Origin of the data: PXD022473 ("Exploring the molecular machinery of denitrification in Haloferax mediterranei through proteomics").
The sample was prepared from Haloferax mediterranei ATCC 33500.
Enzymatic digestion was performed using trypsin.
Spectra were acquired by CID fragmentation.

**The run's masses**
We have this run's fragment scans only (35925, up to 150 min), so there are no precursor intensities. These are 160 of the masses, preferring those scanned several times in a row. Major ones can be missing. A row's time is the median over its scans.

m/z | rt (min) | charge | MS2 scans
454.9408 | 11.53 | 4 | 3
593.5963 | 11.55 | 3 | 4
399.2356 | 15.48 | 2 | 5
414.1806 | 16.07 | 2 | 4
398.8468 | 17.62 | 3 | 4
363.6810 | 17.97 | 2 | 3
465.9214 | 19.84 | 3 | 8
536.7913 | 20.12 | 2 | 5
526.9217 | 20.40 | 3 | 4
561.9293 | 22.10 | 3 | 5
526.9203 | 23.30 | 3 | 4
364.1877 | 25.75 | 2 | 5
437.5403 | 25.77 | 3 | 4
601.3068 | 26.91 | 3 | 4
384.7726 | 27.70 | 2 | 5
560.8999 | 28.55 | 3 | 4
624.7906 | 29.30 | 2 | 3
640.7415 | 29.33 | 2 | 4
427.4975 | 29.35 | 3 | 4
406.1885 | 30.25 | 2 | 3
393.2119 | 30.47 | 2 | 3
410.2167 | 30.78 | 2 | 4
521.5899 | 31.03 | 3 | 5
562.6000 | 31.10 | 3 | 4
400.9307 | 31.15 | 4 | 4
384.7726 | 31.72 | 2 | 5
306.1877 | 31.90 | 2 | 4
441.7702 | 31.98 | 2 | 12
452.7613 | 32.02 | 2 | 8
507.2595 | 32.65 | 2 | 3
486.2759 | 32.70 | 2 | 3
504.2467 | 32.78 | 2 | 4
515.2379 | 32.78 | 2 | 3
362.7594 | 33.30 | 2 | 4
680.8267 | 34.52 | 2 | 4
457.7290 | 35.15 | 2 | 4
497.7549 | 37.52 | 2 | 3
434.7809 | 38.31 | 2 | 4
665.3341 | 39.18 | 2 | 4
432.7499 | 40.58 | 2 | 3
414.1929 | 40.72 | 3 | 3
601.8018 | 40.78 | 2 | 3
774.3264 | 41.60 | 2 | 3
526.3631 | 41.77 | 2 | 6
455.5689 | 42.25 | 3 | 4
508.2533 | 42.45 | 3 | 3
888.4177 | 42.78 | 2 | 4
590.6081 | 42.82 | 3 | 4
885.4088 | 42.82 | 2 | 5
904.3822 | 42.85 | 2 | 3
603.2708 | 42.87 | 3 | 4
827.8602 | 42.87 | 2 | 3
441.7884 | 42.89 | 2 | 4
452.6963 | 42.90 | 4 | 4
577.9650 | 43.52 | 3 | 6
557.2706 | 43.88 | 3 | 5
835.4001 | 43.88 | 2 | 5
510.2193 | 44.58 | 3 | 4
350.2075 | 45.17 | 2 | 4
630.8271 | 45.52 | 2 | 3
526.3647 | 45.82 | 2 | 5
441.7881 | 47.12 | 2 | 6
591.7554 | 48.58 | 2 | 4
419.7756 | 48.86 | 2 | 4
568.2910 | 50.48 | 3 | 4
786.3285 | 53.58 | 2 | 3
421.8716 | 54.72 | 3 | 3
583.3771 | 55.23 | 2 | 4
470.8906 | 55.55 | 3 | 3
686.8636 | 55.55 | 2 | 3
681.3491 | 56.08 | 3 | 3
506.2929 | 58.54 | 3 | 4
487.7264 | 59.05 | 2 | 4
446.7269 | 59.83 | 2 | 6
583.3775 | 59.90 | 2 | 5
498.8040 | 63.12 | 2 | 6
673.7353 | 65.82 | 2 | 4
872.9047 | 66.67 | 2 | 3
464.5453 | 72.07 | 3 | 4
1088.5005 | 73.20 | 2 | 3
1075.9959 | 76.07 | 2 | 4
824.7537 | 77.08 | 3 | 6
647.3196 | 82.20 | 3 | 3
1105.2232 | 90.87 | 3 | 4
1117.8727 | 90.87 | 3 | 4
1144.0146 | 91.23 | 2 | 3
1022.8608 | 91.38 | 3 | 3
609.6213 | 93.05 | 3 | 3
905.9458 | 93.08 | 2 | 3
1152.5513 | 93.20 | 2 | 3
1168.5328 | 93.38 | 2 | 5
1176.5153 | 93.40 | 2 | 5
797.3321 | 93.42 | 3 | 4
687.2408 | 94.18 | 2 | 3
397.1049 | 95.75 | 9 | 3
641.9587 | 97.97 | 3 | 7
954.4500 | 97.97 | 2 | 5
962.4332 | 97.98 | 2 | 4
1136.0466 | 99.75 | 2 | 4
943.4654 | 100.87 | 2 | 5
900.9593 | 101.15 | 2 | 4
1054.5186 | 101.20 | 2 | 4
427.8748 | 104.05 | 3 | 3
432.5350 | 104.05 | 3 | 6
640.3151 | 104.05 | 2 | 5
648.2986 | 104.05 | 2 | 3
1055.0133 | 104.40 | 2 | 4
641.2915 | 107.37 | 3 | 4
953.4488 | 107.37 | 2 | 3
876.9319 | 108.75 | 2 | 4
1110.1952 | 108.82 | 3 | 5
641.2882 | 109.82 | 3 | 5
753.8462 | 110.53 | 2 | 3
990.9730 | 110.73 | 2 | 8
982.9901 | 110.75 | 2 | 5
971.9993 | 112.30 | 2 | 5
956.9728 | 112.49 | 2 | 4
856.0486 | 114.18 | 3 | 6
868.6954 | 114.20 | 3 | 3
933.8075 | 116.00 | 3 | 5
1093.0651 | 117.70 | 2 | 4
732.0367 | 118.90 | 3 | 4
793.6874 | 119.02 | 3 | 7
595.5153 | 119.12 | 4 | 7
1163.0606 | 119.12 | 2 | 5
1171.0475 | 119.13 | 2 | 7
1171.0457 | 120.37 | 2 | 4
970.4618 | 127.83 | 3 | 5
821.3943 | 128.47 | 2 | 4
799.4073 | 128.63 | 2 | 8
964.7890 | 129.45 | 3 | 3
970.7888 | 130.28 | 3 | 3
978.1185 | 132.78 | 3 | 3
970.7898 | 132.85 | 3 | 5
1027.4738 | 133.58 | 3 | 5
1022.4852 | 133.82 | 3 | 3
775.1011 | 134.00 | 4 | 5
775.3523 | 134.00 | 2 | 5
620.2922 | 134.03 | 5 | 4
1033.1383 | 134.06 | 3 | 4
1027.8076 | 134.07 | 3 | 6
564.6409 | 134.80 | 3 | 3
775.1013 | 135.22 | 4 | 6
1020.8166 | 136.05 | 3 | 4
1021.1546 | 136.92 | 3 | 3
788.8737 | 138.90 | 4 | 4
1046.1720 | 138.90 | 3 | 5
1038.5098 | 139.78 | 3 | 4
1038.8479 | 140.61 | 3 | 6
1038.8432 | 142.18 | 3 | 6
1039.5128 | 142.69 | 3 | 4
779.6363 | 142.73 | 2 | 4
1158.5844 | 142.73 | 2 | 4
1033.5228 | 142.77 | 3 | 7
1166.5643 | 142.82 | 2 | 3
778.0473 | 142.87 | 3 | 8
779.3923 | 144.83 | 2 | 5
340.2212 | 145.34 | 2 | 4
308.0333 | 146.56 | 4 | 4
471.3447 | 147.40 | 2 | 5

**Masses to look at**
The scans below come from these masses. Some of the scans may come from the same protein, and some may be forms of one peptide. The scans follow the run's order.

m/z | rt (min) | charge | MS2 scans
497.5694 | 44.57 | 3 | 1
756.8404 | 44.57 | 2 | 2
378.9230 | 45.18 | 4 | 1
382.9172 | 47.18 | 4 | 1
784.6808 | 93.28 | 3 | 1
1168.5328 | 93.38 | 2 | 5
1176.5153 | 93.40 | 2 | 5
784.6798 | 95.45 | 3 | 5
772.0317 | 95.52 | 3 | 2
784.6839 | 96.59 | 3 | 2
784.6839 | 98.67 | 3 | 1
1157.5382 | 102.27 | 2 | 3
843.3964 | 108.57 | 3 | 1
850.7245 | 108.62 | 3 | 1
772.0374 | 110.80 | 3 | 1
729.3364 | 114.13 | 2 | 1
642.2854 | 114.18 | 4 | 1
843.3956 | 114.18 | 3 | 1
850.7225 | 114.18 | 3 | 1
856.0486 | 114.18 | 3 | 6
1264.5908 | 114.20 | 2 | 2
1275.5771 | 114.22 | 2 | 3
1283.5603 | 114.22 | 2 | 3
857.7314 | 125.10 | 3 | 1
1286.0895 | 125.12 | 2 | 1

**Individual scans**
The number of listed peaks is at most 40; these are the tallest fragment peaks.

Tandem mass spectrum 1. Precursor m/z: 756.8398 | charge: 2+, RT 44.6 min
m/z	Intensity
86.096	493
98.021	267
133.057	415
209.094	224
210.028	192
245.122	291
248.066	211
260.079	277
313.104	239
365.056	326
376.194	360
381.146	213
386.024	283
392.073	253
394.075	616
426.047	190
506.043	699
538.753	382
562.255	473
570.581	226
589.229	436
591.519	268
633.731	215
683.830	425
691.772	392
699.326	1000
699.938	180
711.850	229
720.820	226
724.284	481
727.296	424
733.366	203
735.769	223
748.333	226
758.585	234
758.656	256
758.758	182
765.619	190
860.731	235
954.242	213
Best match: unidentified

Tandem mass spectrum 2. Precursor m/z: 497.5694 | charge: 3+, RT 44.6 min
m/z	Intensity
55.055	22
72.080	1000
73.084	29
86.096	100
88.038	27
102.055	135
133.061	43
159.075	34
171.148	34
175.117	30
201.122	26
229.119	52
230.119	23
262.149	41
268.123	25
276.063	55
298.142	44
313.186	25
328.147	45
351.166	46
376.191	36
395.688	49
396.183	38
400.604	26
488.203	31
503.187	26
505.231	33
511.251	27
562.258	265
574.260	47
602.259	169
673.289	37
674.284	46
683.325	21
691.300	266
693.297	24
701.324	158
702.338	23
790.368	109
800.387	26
Best match: DC[Carbamidomethyl]LGGVVVEGENSR (confident, 99%)
Protein: A-type ATP synthase subunit E (atpE, I3R1C8)
Assigned peaks:
imm V: 72.080
imm V iso1: 73.084
imm L/I: 86.096
a1: 88.038
imm E: 102.055
y1: 175.117
y2: 262.149
b2: 276.063
internal-GGVV: 313.186
y3: 376.191
y7++: 395.688
y4-NH3: 488.203
b5: 503.187
y4: 505.231
y5: 562.258
a6: 574.260
b6: 602.259
y6-H2O: 673.289
y6: 691.300
b7: 701.324
y7: 790.368
b8: 800.387

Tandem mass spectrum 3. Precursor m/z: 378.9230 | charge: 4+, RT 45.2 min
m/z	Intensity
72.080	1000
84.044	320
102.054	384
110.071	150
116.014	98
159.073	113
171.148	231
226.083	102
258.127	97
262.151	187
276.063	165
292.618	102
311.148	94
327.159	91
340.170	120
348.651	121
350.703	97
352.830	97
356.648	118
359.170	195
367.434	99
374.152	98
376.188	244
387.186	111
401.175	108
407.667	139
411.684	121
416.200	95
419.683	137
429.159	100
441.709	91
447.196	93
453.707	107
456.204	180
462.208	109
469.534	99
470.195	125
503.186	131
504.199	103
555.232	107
Best match: DC[Carbamidomethyl]LGGVVVEGENSR with a sodium ion in place of a proton (+21.982 Da); the site is not settled (possible, 40%)
Protein: A-type ATP synthase subunit E (atpE, I3R1C8), if the peptide is right
Assigned peaks:
imm V: 72.080
imm E-H2O: 84.044
imm E: 102.054
y2: 262.151
b2: 276.063
y5++: 292.618
y3-NH3: 359.170
y3: 376.188
y8-H2O++: 447.196
y8++: 456.204
b5: 503.186

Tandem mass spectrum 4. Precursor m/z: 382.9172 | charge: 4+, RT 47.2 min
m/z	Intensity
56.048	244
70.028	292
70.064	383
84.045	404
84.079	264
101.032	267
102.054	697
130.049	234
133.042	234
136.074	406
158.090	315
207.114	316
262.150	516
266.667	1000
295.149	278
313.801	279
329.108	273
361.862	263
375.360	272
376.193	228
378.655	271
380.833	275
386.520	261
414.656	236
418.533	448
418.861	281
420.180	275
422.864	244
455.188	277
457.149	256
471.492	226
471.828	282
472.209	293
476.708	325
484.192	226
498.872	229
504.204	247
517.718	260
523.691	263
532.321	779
Best match: unassigned

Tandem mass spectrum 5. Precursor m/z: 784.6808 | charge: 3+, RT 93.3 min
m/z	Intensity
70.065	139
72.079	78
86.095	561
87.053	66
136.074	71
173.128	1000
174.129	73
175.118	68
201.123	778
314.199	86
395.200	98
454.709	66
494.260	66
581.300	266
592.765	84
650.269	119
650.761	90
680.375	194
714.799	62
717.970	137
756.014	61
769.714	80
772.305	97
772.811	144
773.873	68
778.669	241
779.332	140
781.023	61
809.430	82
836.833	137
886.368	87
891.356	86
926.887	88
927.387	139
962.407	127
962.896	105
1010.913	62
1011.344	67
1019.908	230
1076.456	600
Best match: SLLDAAAVEFEDEDEVSVYGR + a potassium ion in place of a proton (+37.956 Da) (site open) (probable, 90%)
Protein: A-type ATP synthase subunit E (atpE, I3R1C8)
Assigned peaks:
imm V: 72.079
imm L/I: 86.095
imm Y: 136.074
a2: 173.128
a2 iso1: 174.129
y1: 175.118
b2: 201.123
y3: 395.200
y5: 581.300
y6: 680.375
y19+++: 717.970
p-H2O+++: 778.669
y7: 809.430
y15++: 891.356
y16++: 926.887
y16++ iso1: 927.387
y17++: 962.407
y18-H2O++: 1010.913
y18++: 1019.908
y19++: 1076.456

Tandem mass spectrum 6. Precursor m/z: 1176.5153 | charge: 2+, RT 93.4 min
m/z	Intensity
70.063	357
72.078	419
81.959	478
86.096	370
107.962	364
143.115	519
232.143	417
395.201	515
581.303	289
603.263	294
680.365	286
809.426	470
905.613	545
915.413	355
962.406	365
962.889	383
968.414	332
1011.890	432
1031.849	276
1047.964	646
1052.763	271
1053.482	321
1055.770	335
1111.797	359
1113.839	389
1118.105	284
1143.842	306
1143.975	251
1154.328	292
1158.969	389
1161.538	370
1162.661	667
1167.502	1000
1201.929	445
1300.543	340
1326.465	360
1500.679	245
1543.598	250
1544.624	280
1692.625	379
Best match: SLLDAAAVEFEDEDEVSVYGR with a potassium ion in place of a proton (+37.956 Da); the site is not settled (possible, 40%)
Protein: A-type ATP synthase subunit E (atpE, I3R1C8), if the peptide is right
Assigned peaks:
imm V: 72.078
imm L/I: 86.096
y2: 232.143
y3: 395.201
y5: 581.303
y6: 680.365
y7: 809.426
y9: 1053.482
p-H2O++: 1167.502
b14: 1543.598

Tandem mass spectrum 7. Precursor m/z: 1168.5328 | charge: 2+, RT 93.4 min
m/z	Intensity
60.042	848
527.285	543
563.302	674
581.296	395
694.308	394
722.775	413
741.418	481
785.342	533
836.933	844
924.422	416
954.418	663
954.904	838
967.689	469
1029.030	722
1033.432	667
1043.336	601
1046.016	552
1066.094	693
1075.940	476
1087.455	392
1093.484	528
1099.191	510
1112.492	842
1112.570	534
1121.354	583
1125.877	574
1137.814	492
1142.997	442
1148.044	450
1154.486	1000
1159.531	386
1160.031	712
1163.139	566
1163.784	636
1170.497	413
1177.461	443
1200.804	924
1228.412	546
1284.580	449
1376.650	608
Best match: SLLDAAAVEFEDEDEVSVYGR and a sodium ion in place of a proton (+21.982 Da), position not fixed by the fragments (unlikely, 25%)
Protein: A-type ATP synthase subunit E (atpE, I3R1C8), if the peptide is right
Assigned peaks:
y5-H2O: 563.302
y5: 581.296
b8: 741.418
y17++: 954.418
p-H2O++: 1159.531
p-NH3++: 1160.031

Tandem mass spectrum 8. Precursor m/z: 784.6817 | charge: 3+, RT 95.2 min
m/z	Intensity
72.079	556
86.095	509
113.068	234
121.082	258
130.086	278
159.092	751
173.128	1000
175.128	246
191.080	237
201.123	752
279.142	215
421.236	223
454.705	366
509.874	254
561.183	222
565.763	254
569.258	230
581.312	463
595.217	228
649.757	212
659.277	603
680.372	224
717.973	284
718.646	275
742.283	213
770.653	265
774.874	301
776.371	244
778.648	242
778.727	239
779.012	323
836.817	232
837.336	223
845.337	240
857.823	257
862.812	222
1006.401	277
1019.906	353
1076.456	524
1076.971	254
Best match: SLLDAAAVEFEDEDEVSVYGR, carrying a calcium ion in place of two protons (+37.947 Da) at an undetermined site (possible, 40%)
Protein: A-type ATP synthase subunit E (atpE, I3R1C8), if the peptide is right
Assigned peaks:
imm V: 72.079
imm L/I: 86.095
a2: 173.128
b2: 201.123
y6: 680.372
y19+++: 717.973
y18++: 1019.906
y19++: 1076.456

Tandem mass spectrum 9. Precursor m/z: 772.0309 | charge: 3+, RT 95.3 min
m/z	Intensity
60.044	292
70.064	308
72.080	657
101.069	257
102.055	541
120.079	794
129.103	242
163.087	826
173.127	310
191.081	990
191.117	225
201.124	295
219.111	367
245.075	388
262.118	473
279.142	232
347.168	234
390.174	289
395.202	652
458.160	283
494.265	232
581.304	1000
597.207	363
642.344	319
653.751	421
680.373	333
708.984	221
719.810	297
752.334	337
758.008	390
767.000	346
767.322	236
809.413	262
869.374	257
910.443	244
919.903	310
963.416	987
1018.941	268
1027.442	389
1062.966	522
Against scan 5, this peptide measures about 37.95 Da lighter. Shared peaks include that scan's b2, y3, y5, y6 and y7.
Best match: SLLDAAAVEFEDEDEVSVYGR (probable, 90%)
Protein: A-type ATP synthase subunit E (atpE, I3R1C8)
Assigned peaks:
a1: 60.044
imm V: 72.080
imm E: 102.055
imm F: 120.079
a2: 173.127
b2: 201.124
y3: 395.202
y4: 494.265
y5: 581.304
b7: 642.344
y6: 680.373
y7: 809.413

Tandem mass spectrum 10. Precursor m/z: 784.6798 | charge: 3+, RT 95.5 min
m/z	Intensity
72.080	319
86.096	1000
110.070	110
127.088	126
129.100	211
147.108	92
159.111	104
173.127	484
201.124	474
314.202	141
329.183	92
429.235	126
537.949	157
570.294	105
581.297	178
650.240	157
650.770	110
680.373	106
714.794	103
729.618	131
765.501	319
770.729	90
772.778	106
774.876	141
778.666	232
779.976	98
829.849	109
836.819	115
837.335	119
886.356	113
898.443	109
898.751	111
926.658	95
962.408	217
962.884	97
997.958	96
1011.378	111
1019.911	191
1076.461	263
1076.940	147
Best match: SLLDAAAVEFEDEDEVSVYGR plus a calcium ion in place of two protons (+37.947 Da), site not determined (possible, 40%)
Protein: A-type ATP synthase subunit E (atpE, I3R1C8), if the peptide is right
Assigned peaks:
imm V: 72.080
imm L/I: 86.096
a2: 173.127
b2: 201.124
b3: 314.202
b4: 429.235
y5: 581.297
y6: 680.373
p-H2O+++: 778.666
y8: 962.408
y18++: 1019.911
y19++: 1076.461

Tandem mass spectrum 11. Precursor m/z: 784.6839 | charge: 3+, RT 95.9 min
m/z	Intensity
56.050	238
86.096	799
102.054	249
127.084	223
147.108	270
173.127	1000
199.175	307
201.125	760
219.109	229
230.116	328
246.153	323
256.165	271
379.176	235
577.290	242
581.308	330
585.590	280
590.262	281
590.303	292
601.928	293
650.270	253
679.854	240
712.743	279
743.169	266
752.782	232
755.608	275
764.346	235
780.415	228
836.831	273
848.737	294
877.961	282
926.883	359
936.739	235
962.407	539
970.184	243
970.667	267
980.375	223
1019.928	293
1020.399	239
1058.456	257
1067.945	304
Best match: SLLDAAAVEFEDEDEVSVYGR and a potassium ion in place of a proton (+37.956 Da), position not fixed by the fragments (unlikely, 35%)
Protein: A-type ATP synthase subunit E (atpE, I3R1C8), if the peptide is right
Assigned peaks:
imm L/I: 86.096
a2: 173.127
b2: 201.125
y5: 581.308
y16++: 926.883
y8: 962.407
y18++: 1019.928
y19-NH3++: 1067.945

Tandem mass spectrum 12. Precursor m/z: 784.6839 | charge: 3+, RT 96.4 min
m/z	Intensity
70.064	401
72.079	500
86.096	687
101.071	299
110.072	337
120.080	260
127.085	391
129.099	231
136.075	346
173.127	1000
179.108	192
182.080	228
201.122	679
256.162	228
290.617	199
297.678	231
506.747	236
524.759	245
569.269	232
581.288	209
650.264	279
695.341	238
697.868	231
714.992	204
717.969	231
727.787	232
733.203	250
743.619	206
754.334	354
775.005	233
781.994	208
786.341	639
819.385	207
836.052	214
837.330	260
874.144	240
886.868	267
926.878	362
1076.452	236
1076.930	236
Best match: no reliable match

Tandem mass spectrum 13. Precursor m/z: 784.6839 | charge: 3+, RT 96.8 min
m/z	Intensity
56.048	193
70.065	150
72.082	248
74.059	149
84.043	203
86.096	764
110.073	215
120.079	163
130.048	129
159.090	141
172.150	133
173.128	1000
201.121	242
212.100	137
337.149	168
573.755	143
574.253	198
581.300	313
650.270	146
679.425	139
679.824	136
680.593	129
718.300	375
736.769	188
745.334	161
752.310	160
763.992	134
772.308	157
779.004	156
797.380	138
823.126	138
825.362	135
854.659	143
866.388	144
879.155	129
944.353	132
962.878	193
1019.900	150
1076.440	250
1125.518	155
Best match: none found

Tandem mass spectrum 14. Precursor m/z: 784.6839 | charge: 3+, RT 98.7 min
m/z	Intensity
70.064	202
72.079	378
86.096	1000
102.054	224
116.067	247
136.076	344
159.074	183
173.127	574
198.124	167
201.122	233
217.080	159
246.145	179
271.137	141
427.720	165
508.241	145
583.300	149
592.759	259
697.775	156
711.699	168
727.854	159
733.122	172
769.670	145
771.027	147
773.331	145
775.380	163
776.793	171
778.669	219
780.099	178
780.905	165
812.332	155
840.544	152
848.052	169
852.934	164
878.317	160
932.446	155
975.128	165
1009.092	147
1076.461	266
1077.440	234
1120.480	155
Best match: unidentified

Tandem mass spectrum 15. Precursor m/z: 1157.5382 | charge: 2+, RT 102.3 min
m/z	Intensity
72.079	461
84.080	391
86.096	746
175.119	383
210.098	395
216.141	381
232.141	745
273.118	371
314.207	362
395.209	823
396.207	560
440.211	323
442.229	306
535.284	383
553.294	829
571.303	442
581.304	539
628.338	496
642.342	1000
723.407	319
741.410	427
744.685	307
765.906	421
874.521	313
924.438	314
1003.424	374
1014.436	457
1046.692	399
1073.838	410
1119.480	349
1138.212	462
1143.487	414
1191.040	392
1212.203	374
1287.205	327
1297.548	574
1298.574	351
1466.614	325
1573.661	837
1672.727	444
The same neutral mass as scan 9, at another charge, but 7 min later. Recurring here: that scan's b7, y3 and y5.
Best match: SLLDAAAVEFEDEDEVSVYGR (confident, 99%)
Protein: A-type ATP synthase subunit E (atpE, I3R1C8)
Assigned peaks:
imm V: 72.079
imm L/I: 86.096
y1: 175.119
y2: 232.141
b3: 314.207
y3: 395.209
b6-H2O: 553.294
b6: 571.303
y5: 581.304
b7: 642.342
b8-H2O: 723.407
b8: 741.410
y8: 924.438
y11: 1297.548
y13: 1573.661
y14: 1672.727

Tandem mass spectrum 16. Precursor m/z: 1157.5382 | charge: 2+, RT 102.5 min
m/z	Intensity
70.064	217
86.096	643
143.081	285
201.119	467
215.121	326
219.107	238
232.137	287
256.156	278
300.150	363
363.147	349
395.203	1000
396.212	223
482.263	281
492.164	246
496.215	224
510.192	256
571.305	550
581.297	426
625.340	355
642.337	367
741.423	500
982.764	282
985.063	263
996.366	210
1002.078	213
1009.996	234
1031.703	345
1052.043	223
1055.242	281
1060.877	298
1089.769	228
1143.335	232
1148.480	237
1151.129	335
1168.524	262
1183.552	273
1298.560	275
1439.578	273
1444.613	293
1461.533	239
Same precursor as scan 15 and at about the same time. The peaks in common include scan 15's b6, b7, b8, y2, y3 and y5.
Best match: SLLDAAAVEFEDEDEVSVYGR (probable, 90%)
Protein: A-type ATP synthase subunit E (atpE, I3R1C8)
Assigned peaks:
imm L/I: 86.096
b2: 201.119
y2: 232.137
y3: 395.203
b5-H2O: 482.263
b6: 571.305
y5: 581.297
b7: 642.337
b8: 741.423
y10: 1168.524
y12: 1444.613

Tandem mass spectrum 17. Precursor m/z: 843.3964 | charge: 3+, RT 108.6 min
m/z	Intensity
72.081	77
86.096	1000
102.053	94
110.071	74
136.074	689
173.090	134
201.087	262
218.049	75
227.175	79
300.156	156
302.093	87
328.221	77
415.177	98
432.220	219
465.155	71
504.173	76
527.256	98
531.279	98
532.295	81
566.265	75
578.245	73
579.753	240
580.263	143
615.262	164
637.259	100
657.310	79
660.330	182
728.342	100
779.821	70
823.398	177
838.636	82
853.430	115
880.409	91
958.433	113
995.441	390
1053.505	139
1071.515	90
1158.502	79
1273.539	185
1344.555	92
Best match: AEDADLLETILADYDGYEVAGER (confident, 99%)
Protein: A-type ATP synthase subunit E (atpE, I3R1C8)
Assigned peaks:
imm V: 72.081
imm L/I: 86.096
imm E: 102.053
imm Y: 136.074
a2: 173.090
b2: 201.087
internal-LL: 227.175
internal-ADL: 300.156
internal-TIL: 328.221
y4: 432.220
y5: 531.279
y10++: 579.753
b6: 615.262
y11++: 637.259
y6: 660.330
b7: 728.342
y7: 823.398
y8: 880.409
b9: 958.433
y9: 995.441
b10-H2O: 1053.505
b10: 1071.515
y10: 1158.502
y11: 1273.539
y12: 1344.555

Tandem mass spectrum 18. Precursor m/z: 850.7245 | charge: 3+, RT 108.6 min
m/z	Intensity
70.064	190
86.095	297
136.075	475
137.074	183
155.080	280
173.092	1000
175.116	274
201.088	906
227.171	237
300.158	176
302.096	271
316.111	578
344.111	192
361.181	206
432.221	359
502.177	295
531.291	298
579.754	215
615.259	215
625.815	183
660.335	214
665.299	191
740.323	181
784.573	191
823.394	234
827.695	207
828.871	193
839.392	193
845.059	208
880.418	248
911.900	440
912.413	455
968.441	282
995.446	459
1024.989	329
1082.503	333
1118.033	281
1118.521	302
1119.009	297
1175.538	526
Against scan 17, the neutral mass is about 21.98 Da heavier. Shared peaks include scan 17's b6, y4, y5, y6, y7, y8, y9 and y10++.
Best match: AEDADLLETILADYDGYEVAGER with a sodium ion in place of a proton (+21.982 Da) (unlocalised) (probable, 90%)
Protein: A-type ATP synthase subunit E (atpE, I3R1C8)
Assigned peaks:
imm L/I: 86.095
imm Y: 136.075
a2: 173.092
y1: 175.116
b2: 201.088
internal-DAD: 302.096
b3: 316.111
y3: 361.181
y4: 432.221
b5: 502.177
y5: 531.291
y10++: 579.754
b6: 615.259
y6: 660.335
y13++: 740.323
y7: 823.394
b8-H2O: 839.392
p-NH3+++: 845.059
y8: 880.418
y16++: 911.900
y17++: 968.441
y9: 995.446
y18++: 1024.989
y19++: 1082.503
y20++: 1118.033
y21++: 1175.538

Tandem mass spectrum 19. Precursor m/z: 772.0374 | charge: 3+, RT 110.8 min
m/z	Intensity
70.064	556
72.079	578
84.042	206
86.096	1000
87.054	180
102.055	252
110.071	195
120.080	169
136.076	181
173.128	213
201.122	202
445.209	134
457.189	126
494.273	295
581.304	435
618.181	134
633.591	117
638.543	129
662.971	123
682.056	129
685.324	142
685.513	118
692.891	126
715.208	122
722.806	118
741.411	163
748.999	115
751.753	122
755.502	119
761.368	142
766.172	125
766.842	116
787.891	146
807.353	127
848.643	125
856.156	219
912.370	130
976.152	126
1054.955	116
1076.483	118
The same precursor as scan 9, but 15 min later. Shared peaks include that scan's b2, y4 and y5.
Best match: SLLDAAAVEFEDEDEVSVYGR (probable, 90%)
Protein: A-type ATP synthase subunit E (atpE, I3R1C8)
Assigned peaks:
imm V: 72.079
imm L/I: 86.096
imm E: 102.055
imm F: 120.080
imm Y: 136.076
a2: 173.128
b2: 201.122
y4: 494.273
y5: 581.304
y12++: 722.806
b8: 741.411

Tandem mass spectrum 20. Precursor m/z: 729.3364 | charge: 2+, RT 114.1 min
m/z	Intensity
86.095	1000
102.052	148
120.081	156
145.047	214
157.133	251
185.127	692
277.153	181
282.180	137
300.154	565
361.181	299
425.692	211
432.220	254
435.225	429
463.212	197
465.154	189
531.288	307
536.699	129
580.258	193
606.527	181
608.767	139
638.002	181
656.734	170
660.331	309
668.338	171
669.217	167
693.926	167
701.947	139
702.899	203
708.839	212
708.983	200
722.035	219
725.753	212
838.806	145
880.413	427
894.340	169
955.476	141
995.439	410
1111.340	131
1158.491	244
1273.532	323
Against scan 17, the neutral mass is about 1070.51 Da lighter. Shared peaks include scan 17's y4, y5, y6, y8, y9, y10 and y11.
Best match: LADYDGYEVAGER (confident, 99%)
Protein: A-type ATP synthase subunit E (atpE, I3R1C8)
Assigned peaks:
imm L/I: 86.095
a2: 157.133
b2: 185.127
b3: 300.154
y3: 361.181
y4: 432.220
a4: 435.225
b4: 463.212
y5: 531.288
y6: 660.331
y8: 880.413
y9: 995.439
y10: 1158.491
y11: 1273.532

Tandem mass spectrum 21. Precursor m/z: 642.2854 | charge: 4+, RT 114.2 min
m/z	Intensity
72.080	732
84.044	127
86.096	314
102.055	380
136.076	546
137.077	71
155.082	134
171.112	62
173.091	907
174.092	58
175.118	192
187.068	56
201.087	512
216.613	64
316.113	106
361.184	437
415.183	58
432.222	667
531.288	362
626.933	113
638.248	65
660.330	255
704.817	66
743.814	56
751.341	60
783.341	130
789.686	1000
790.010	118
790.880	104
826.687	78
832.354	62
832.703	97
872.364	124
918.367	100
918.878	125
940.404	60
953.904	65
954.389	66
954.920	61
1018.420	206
Best match: AEDADLLETILADYDGYEVAGER with a calcium ion in place of two protons (+37.947 Da) (unlocalised) (possible, 40%)
Protein: A-type ATP synthase subunit E (atpE, I3R1C8), if the peptide is right
Assigned peaks:
imm V: 72.080
imm E-H2O: 84.044
imm L/I: 86.096
imm E: 102.055
imm Y: 136.076
internal-VA: 171.112
a2: 173.091
y1: 175.118
b2: 201.087
y4++: 216.613
b3: 316.113
y3: 361.184
internal-DADL: 415.183
y4: 432.222
y5: 531.288
y6: 660.330

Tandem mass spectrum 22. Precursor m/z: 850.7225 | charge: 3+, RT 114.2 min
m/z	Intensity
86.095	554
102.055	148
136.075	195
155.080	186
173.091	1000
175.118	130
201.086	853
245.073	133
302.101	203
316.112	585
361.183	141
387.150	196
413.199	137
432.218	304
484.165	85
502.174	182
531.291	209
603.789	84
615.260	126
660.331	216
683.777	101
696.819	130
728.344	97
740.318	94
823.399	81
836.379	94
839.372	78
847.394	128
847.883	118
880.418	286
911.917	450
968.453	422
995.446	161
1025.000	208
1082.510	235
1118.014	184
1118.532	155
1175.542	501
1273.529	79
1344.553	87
Best match: unidentified

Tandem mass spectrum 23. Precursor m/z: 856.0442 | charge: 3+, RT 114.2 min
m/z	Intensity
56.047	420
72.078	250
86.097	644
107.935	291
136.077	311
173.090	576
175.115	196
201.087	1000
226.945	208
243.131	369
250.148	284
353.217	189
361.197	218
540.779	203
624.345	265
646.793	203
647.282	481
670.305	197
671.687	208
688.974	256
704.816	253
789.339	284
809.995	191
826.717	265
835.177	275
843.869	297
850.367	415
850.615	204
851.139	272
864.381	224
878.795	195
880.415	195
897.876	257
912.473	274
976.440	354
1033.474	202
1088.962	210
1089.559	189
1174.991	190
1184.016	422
Best match: unassigned

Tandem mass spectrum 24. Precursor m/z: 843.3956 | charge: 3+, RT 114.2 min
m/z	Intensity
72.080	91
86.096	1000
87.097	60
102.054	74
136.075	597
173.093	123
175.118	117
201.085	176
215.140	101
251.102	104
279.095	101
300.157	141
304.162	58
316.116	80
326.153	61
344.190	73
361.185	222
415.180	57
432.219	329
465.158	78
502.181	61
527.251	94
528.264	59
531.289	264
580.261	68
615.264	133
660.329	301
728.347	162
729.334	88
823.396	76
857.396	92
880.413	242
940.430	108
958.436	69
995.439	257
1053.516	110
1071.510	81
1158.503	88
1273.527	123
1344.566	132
The same precursor as scan 17, but 6 min later. Recurring here: that scan's y5, y6, y7, y8, y9, y10, y11 and y12.
Best match: AEDADLLETILADYDGYEVAGER (confident, 99%)
Protein: A-type ATP synthase subunit E (atpE, I3R1C8)
Assigned peaks:
imm V: 72.080
imm L/I: 86.096
imm E: 102.054
imm Y: 136.075
a2: 173.093
y1: 175.118
b2: 201.085
internal-TI: 215.140
internal-ADL: 300.157
y2: 304.162
b3: 316.116
y3: 361.185
internal-DADL: 415.180
y4: 432.219
internal-ADYD: 465.158
b5: 502.181
y5: 531.289
b6: 615.264
y6: 660.329
b7: 728.347
y13++: 729.334
y7: 823.396
b8: 857.396
y8: 880.413
b9-H2O: 940.430
b9: 958.436
y9: 995.439
b10-H2O: 1053.516
b10: 1071.510
y10: 1158.503
y11: 1273.527
y12: 1344.566

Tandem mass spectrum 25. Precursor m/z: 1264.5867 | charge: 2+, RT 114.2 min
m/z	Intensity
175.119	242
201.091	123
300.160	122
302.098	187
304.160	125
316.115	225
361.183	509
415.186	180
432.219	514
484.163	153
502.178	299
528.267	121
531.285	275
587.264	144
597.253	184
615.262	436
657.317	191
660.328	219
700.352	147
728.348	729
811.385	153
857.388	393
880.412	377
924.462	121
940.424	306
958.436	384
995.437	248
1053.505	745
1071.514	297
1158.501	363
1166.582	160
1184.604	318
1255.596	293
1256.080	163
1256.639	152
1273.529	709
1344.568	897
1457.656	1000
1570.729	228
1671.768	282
The same neutral mass as scan 24, in a different charge state and at about the same time. Shared peaks include that scan's y4, y5, y6, y8, y9, y10, y11 and y12.
Best match: AEDADLLETILADYDGYEVAGER (confident, 99%)
Protein: A-type ATP synthase subunit E (atpE, I3R1C8)
Assigned peaks:
y1: 175.119
b2: 201.091
internal-DAD: 302.098
y2: 304.160
b3: 316.115
y3: 361.183
y4-NH3: 415.186
y4: 432.219
b5-H2O: 484.163
b5: 502.178
y5: 531.285
a6: 587.264
b6-H2O: 597.253
b6: 615.262
y6: 660.328
a7: 700.352
b7: 728.348
b8: 857.388
y8: 880.412
b9-H2O: 940.424
b9: 958.436
y9: 995.437
b10-H2O: 1053.505
b10: 1071.514
y10: 1158.501
b11-H2O: 1166.582
b11: 1184.604
p-H2O++: 1255.596
p-NH3++: 1256.080
y11: 1273.529
y12: 1344.568
y13: 1457.656
y14: 1570.729
y15: 1671.768

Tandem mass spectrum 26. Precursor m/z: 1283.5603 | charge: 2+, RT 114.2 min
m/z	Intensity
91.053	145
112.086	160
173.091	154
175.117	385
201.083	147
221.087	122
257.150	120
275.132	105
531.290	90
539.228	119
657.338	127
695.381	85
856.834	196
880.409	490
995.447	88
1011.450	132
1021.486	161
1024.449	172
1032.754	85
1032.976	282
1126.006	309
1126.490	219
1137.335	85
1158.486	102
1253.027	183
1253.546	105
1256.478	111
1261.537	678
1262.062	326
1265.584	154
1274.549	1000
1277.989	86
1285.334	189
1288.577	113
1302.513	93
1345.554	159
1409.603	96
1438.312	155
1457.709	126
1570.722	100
Best match: no confident match

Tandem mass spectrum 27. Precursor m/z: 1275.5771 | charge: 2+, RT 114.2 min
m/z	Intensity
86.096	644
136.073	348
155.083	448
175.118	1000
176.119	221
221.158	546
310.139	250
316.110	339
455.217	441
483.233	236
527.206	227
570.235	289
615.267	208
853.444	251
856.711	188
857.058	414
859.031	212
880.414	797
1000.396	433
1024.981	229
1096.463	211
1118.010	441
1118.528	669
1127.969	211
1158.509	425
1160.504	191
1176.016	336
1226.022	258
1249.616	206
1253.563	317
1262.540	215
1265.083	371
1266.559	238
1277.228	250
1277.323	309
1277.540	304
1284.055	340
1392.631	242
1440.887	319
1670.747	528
Best match: no reliable match

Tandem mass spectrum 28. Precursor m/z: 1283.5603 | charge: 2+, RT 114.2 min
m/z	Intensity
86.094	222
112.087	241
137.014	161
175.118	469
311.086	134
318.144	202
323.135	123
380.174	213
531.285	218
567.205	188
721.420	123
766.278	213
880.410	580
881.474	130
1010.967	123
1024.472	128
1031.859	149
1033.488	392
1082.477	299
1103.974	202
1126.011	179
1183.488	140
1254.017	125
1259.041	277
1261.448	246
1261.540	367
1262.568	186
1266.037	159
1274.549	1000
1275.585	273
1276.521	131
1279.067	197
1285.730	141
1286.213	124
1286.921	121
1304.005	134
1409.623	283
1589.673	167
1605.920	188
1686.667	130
Best match: no reliable match

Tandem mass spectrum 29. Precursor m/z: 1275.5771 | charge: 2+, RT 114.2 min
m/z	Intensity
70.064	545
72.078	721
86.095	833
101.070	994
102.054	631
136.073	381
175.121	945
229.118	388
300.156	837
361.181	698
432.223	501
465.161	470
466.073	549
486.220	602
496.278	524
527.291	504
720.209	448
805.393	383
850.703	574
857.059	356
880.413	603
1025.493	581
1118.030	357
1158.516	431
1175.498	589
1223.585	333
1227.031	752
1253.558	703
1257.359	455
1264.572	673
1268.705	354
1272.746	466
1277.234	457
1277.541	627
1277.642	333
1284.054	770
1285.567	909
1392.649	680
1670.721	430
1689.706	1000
Best match: AEDADLLETILADYDGYEVAGER and a sodium ion in place of a proton (+21.982 Da), position not fixed by the fragments (possible, 40%)
Protein: A-type ATP synthase subunit E (atpE, I3R1C8), if the peptide is right
Assigned peaks:
imm V: 72.078
imm L/I: 86.095
imm E: 102.054
imm Y: 136.073
y1: 175.121
internal-ADL: 300.156
y3: 361.181
y4: 432.223
internal-ADYD: 465.161
y7-H2O: 805.393
y8: 880.413
y20++: 1118.030
y10: 1158.516
b12: 1277.642
b13: 1392.649
b15: 1670.721

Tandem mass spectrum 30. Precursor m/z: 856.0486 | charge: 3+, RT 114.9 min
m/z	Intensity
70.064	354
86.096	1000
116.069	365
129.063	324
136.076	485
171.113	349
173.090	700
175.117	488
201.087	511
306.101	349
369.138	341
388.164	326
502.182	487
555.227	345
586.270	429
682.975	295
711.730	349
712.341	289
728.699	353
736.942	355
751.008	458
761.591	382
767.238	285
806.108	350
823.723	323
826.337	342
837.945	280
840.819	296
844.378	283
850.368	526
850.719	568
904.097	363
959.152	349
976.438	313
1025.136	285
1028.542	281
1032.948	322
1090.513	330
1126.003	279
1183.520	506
Best match: unidentified

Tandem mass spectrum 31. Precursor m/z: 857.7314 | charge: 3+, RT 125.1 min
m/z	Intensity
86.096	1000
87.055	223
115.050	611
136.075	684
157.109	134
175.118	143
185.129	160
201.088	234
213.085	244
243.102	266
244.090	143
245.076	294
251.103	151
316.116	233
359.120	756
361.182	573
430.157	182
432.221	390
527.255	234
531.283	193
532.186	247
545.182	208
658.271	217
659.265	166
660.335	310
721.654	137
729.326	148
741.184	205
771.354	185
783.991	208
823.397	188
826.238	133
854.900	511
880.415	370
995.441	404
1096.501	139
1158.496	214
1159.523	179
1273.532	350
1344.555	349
Relative to scan 17, this peptide measures about 43.01 Da heavier. Shared peaks include that scan's y5, y6, y7, y8, y9, y10, y11 and y12. Shifted by that mass: that scan's b2 to 244.090, b6 to 658.271, b7 to 771.354.
Best match: [Carbamyl]-AEDADLLETILADYDGYEVAGER (probable, 85%)
Protein: A-type ATP synthase subunit E (atpE, I3R1C8)
Assigned peaks:
imm L/I: 86.096
a1: 87.055
b1: 115.050
imm Y: 136.075
y1-H2O: 157.109
y1: 175.118
internal-LA: 185.129
b2: 244.090
internal-ED: 245.076
internal-EDA: 316.116
b3: 359.120
y3: 361.182
b4: 430.157
y4: 432.221
y5: 531.283
b5: 545.182
b6: 658.271
y6: 660.335
y13++: 729.326
b7: 771.354
y7: 823.397
y8: 880.415
y9: 995.441
b10-H2O: 1096.501
y10: 1158.496
y11: 1273.532
y12: 1344.555

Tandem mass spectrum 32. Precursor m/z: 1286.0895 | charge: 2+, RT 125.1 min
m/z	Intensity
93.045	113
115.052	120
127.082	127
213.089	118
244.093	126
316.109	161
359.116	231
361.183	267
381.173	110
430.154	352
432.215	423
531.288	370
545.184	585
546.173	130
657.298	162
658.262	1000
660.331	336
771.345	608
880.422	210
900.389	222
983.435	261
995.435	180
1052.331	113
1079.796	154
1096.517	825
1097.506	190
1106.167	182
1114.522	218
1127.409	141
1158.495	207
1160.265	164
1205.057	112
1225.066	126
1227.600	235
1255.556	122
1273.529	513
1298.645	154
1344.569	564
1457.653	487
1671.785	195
Same neutral mass as scan 31, in a different charge state and at about the same time. The peaks in common include that scan's y4, y5, y6, y8, y9, y10, y11 and y12.
Best match: [Carbamyl]-AEDADLLETILADYDGYEVAGER (probable, 90%)
Protein: A-type ATP synthase subunit E (atpE, I3R1C8)
Assigned peaks:
b1: 115.052
b2: 244.093
b3: 359.116
y3: 361.183
b4: 430.154
y4: 432.215
y5: 531.288
b5: 545.184
b6: 658.262
y6: 660.331
b7: 771.345
y8: 880.422
b8: 900.389
b9-H2O: 983.435
y9: 995.435
b10-H2O: 1096.517
b10: 1114.522
y10: 1158.495
b11: 1227.600
y11: 1273.529
b12: 1298.645
y12: 1344.569
y13: 1457.653
y15: 1671.785

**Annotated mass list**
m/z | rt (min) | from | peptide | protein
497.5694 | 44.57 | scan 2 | DC[Carbamidomethyl]LGGVVVEGENSR | atpE
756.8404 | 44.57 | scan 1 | not assigned | -
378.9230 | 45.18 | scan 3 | DC[Carbamidomethyl]LGGVVVEGENSR with a sodium ion in place of a proton (+21.982 Da) (unlocalised) (only a guess) | atpE, if the peptide is right
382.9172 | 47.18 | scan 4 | not assigned | -
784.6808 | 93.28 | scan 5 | SLLDAAAVEFEDEDEVSVYGR, carrying a potassium ion in place of a proton (+37.956 Da) at an undetermined site | atpE
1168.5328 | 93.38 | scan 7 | SLLDAAAVEFEDEDEVSVYGR + a sodium ion in place of a proton (+21.982 Da) (site open) (only a guess) | atpE, if the peptide is right
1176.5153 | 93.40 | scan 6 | SLLDAAAVEFEDEDEVSVYGR, carrying a potassium ion in place of a proton (+37.956 Da) at an undetermined site (only a guess) | atpE, if the peptide is right
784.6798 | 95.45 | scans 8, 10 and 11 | SLLDAAAVEFEDEDEVSVYGR plus a calcium ion in place of two protons (+37.947 Da), site not determined (only a guess) | atpE, if the peptide is right
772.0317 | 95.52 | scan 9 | SLLDAAAVEFEDEDEVSVYGR | atpE
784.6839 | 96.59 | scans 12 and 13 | not assigned | -
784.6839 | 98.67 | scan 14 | not assigned | -
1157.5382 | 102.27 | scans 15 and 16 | SLLDAAAVEFEDEDEVSVYGR | atpE
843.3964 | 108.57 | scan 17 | AEDADLLETILADYDGYEVAGER | atpE
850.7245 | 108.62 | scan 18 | AEDADLLETILADYDGYEVAGER + a sodium ion in place of a proton (+21.982 Da) (site open) | atpE
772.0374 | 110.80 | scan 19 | SLLDAAAVEFEDEDEVSVYGR | atpE
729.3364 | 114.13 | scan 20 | LADYDGYEVAGER | atpE
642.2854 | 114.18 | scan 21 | AEDADLLETILADYDGYEVAGER with a calcium ion in place of two protons (+37.947 Da); the site is not settled (only a guess) | atpE, if the peptide is right
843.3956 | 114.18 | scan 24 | AEDADLLETILADYDGYEVAGER | atpE
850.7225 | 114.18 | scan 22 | not assigned | -
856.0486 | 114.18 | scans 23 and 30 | not assigned | -
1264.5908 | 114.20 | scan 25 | AEDADLLETILADYDGYEVAGER | atpE
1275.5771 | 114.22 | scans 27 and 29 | AEDADLLETILADYDGYEVAGER and a sodium ion in place of a proton (+21.982 Da), position not fixed by the fragments (only a guess) | atpE, if the peptide is right
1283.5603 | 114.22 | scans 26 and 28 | not assigned | -
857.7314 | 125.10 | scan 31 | [Carbamyl]-AEDADLLETILADYDGYEVAGER | atpE
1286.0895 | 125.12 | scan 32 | [Carbamyl]-AEDADLLETILADYDGYEVAGER | atpE

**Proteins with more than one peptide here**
- Scans 2, 5, 9, 15, 16, 17, 18, 19, 20, 24, 25, 31 and 32: 4 peptides of A-type ATP synthase subunit E (atpE, I3R1C8). These scans cover residues 107-164 of its 194 residues. Scans 3, 6, 7, 8, 10, 11, 21 and 29 may belong here too.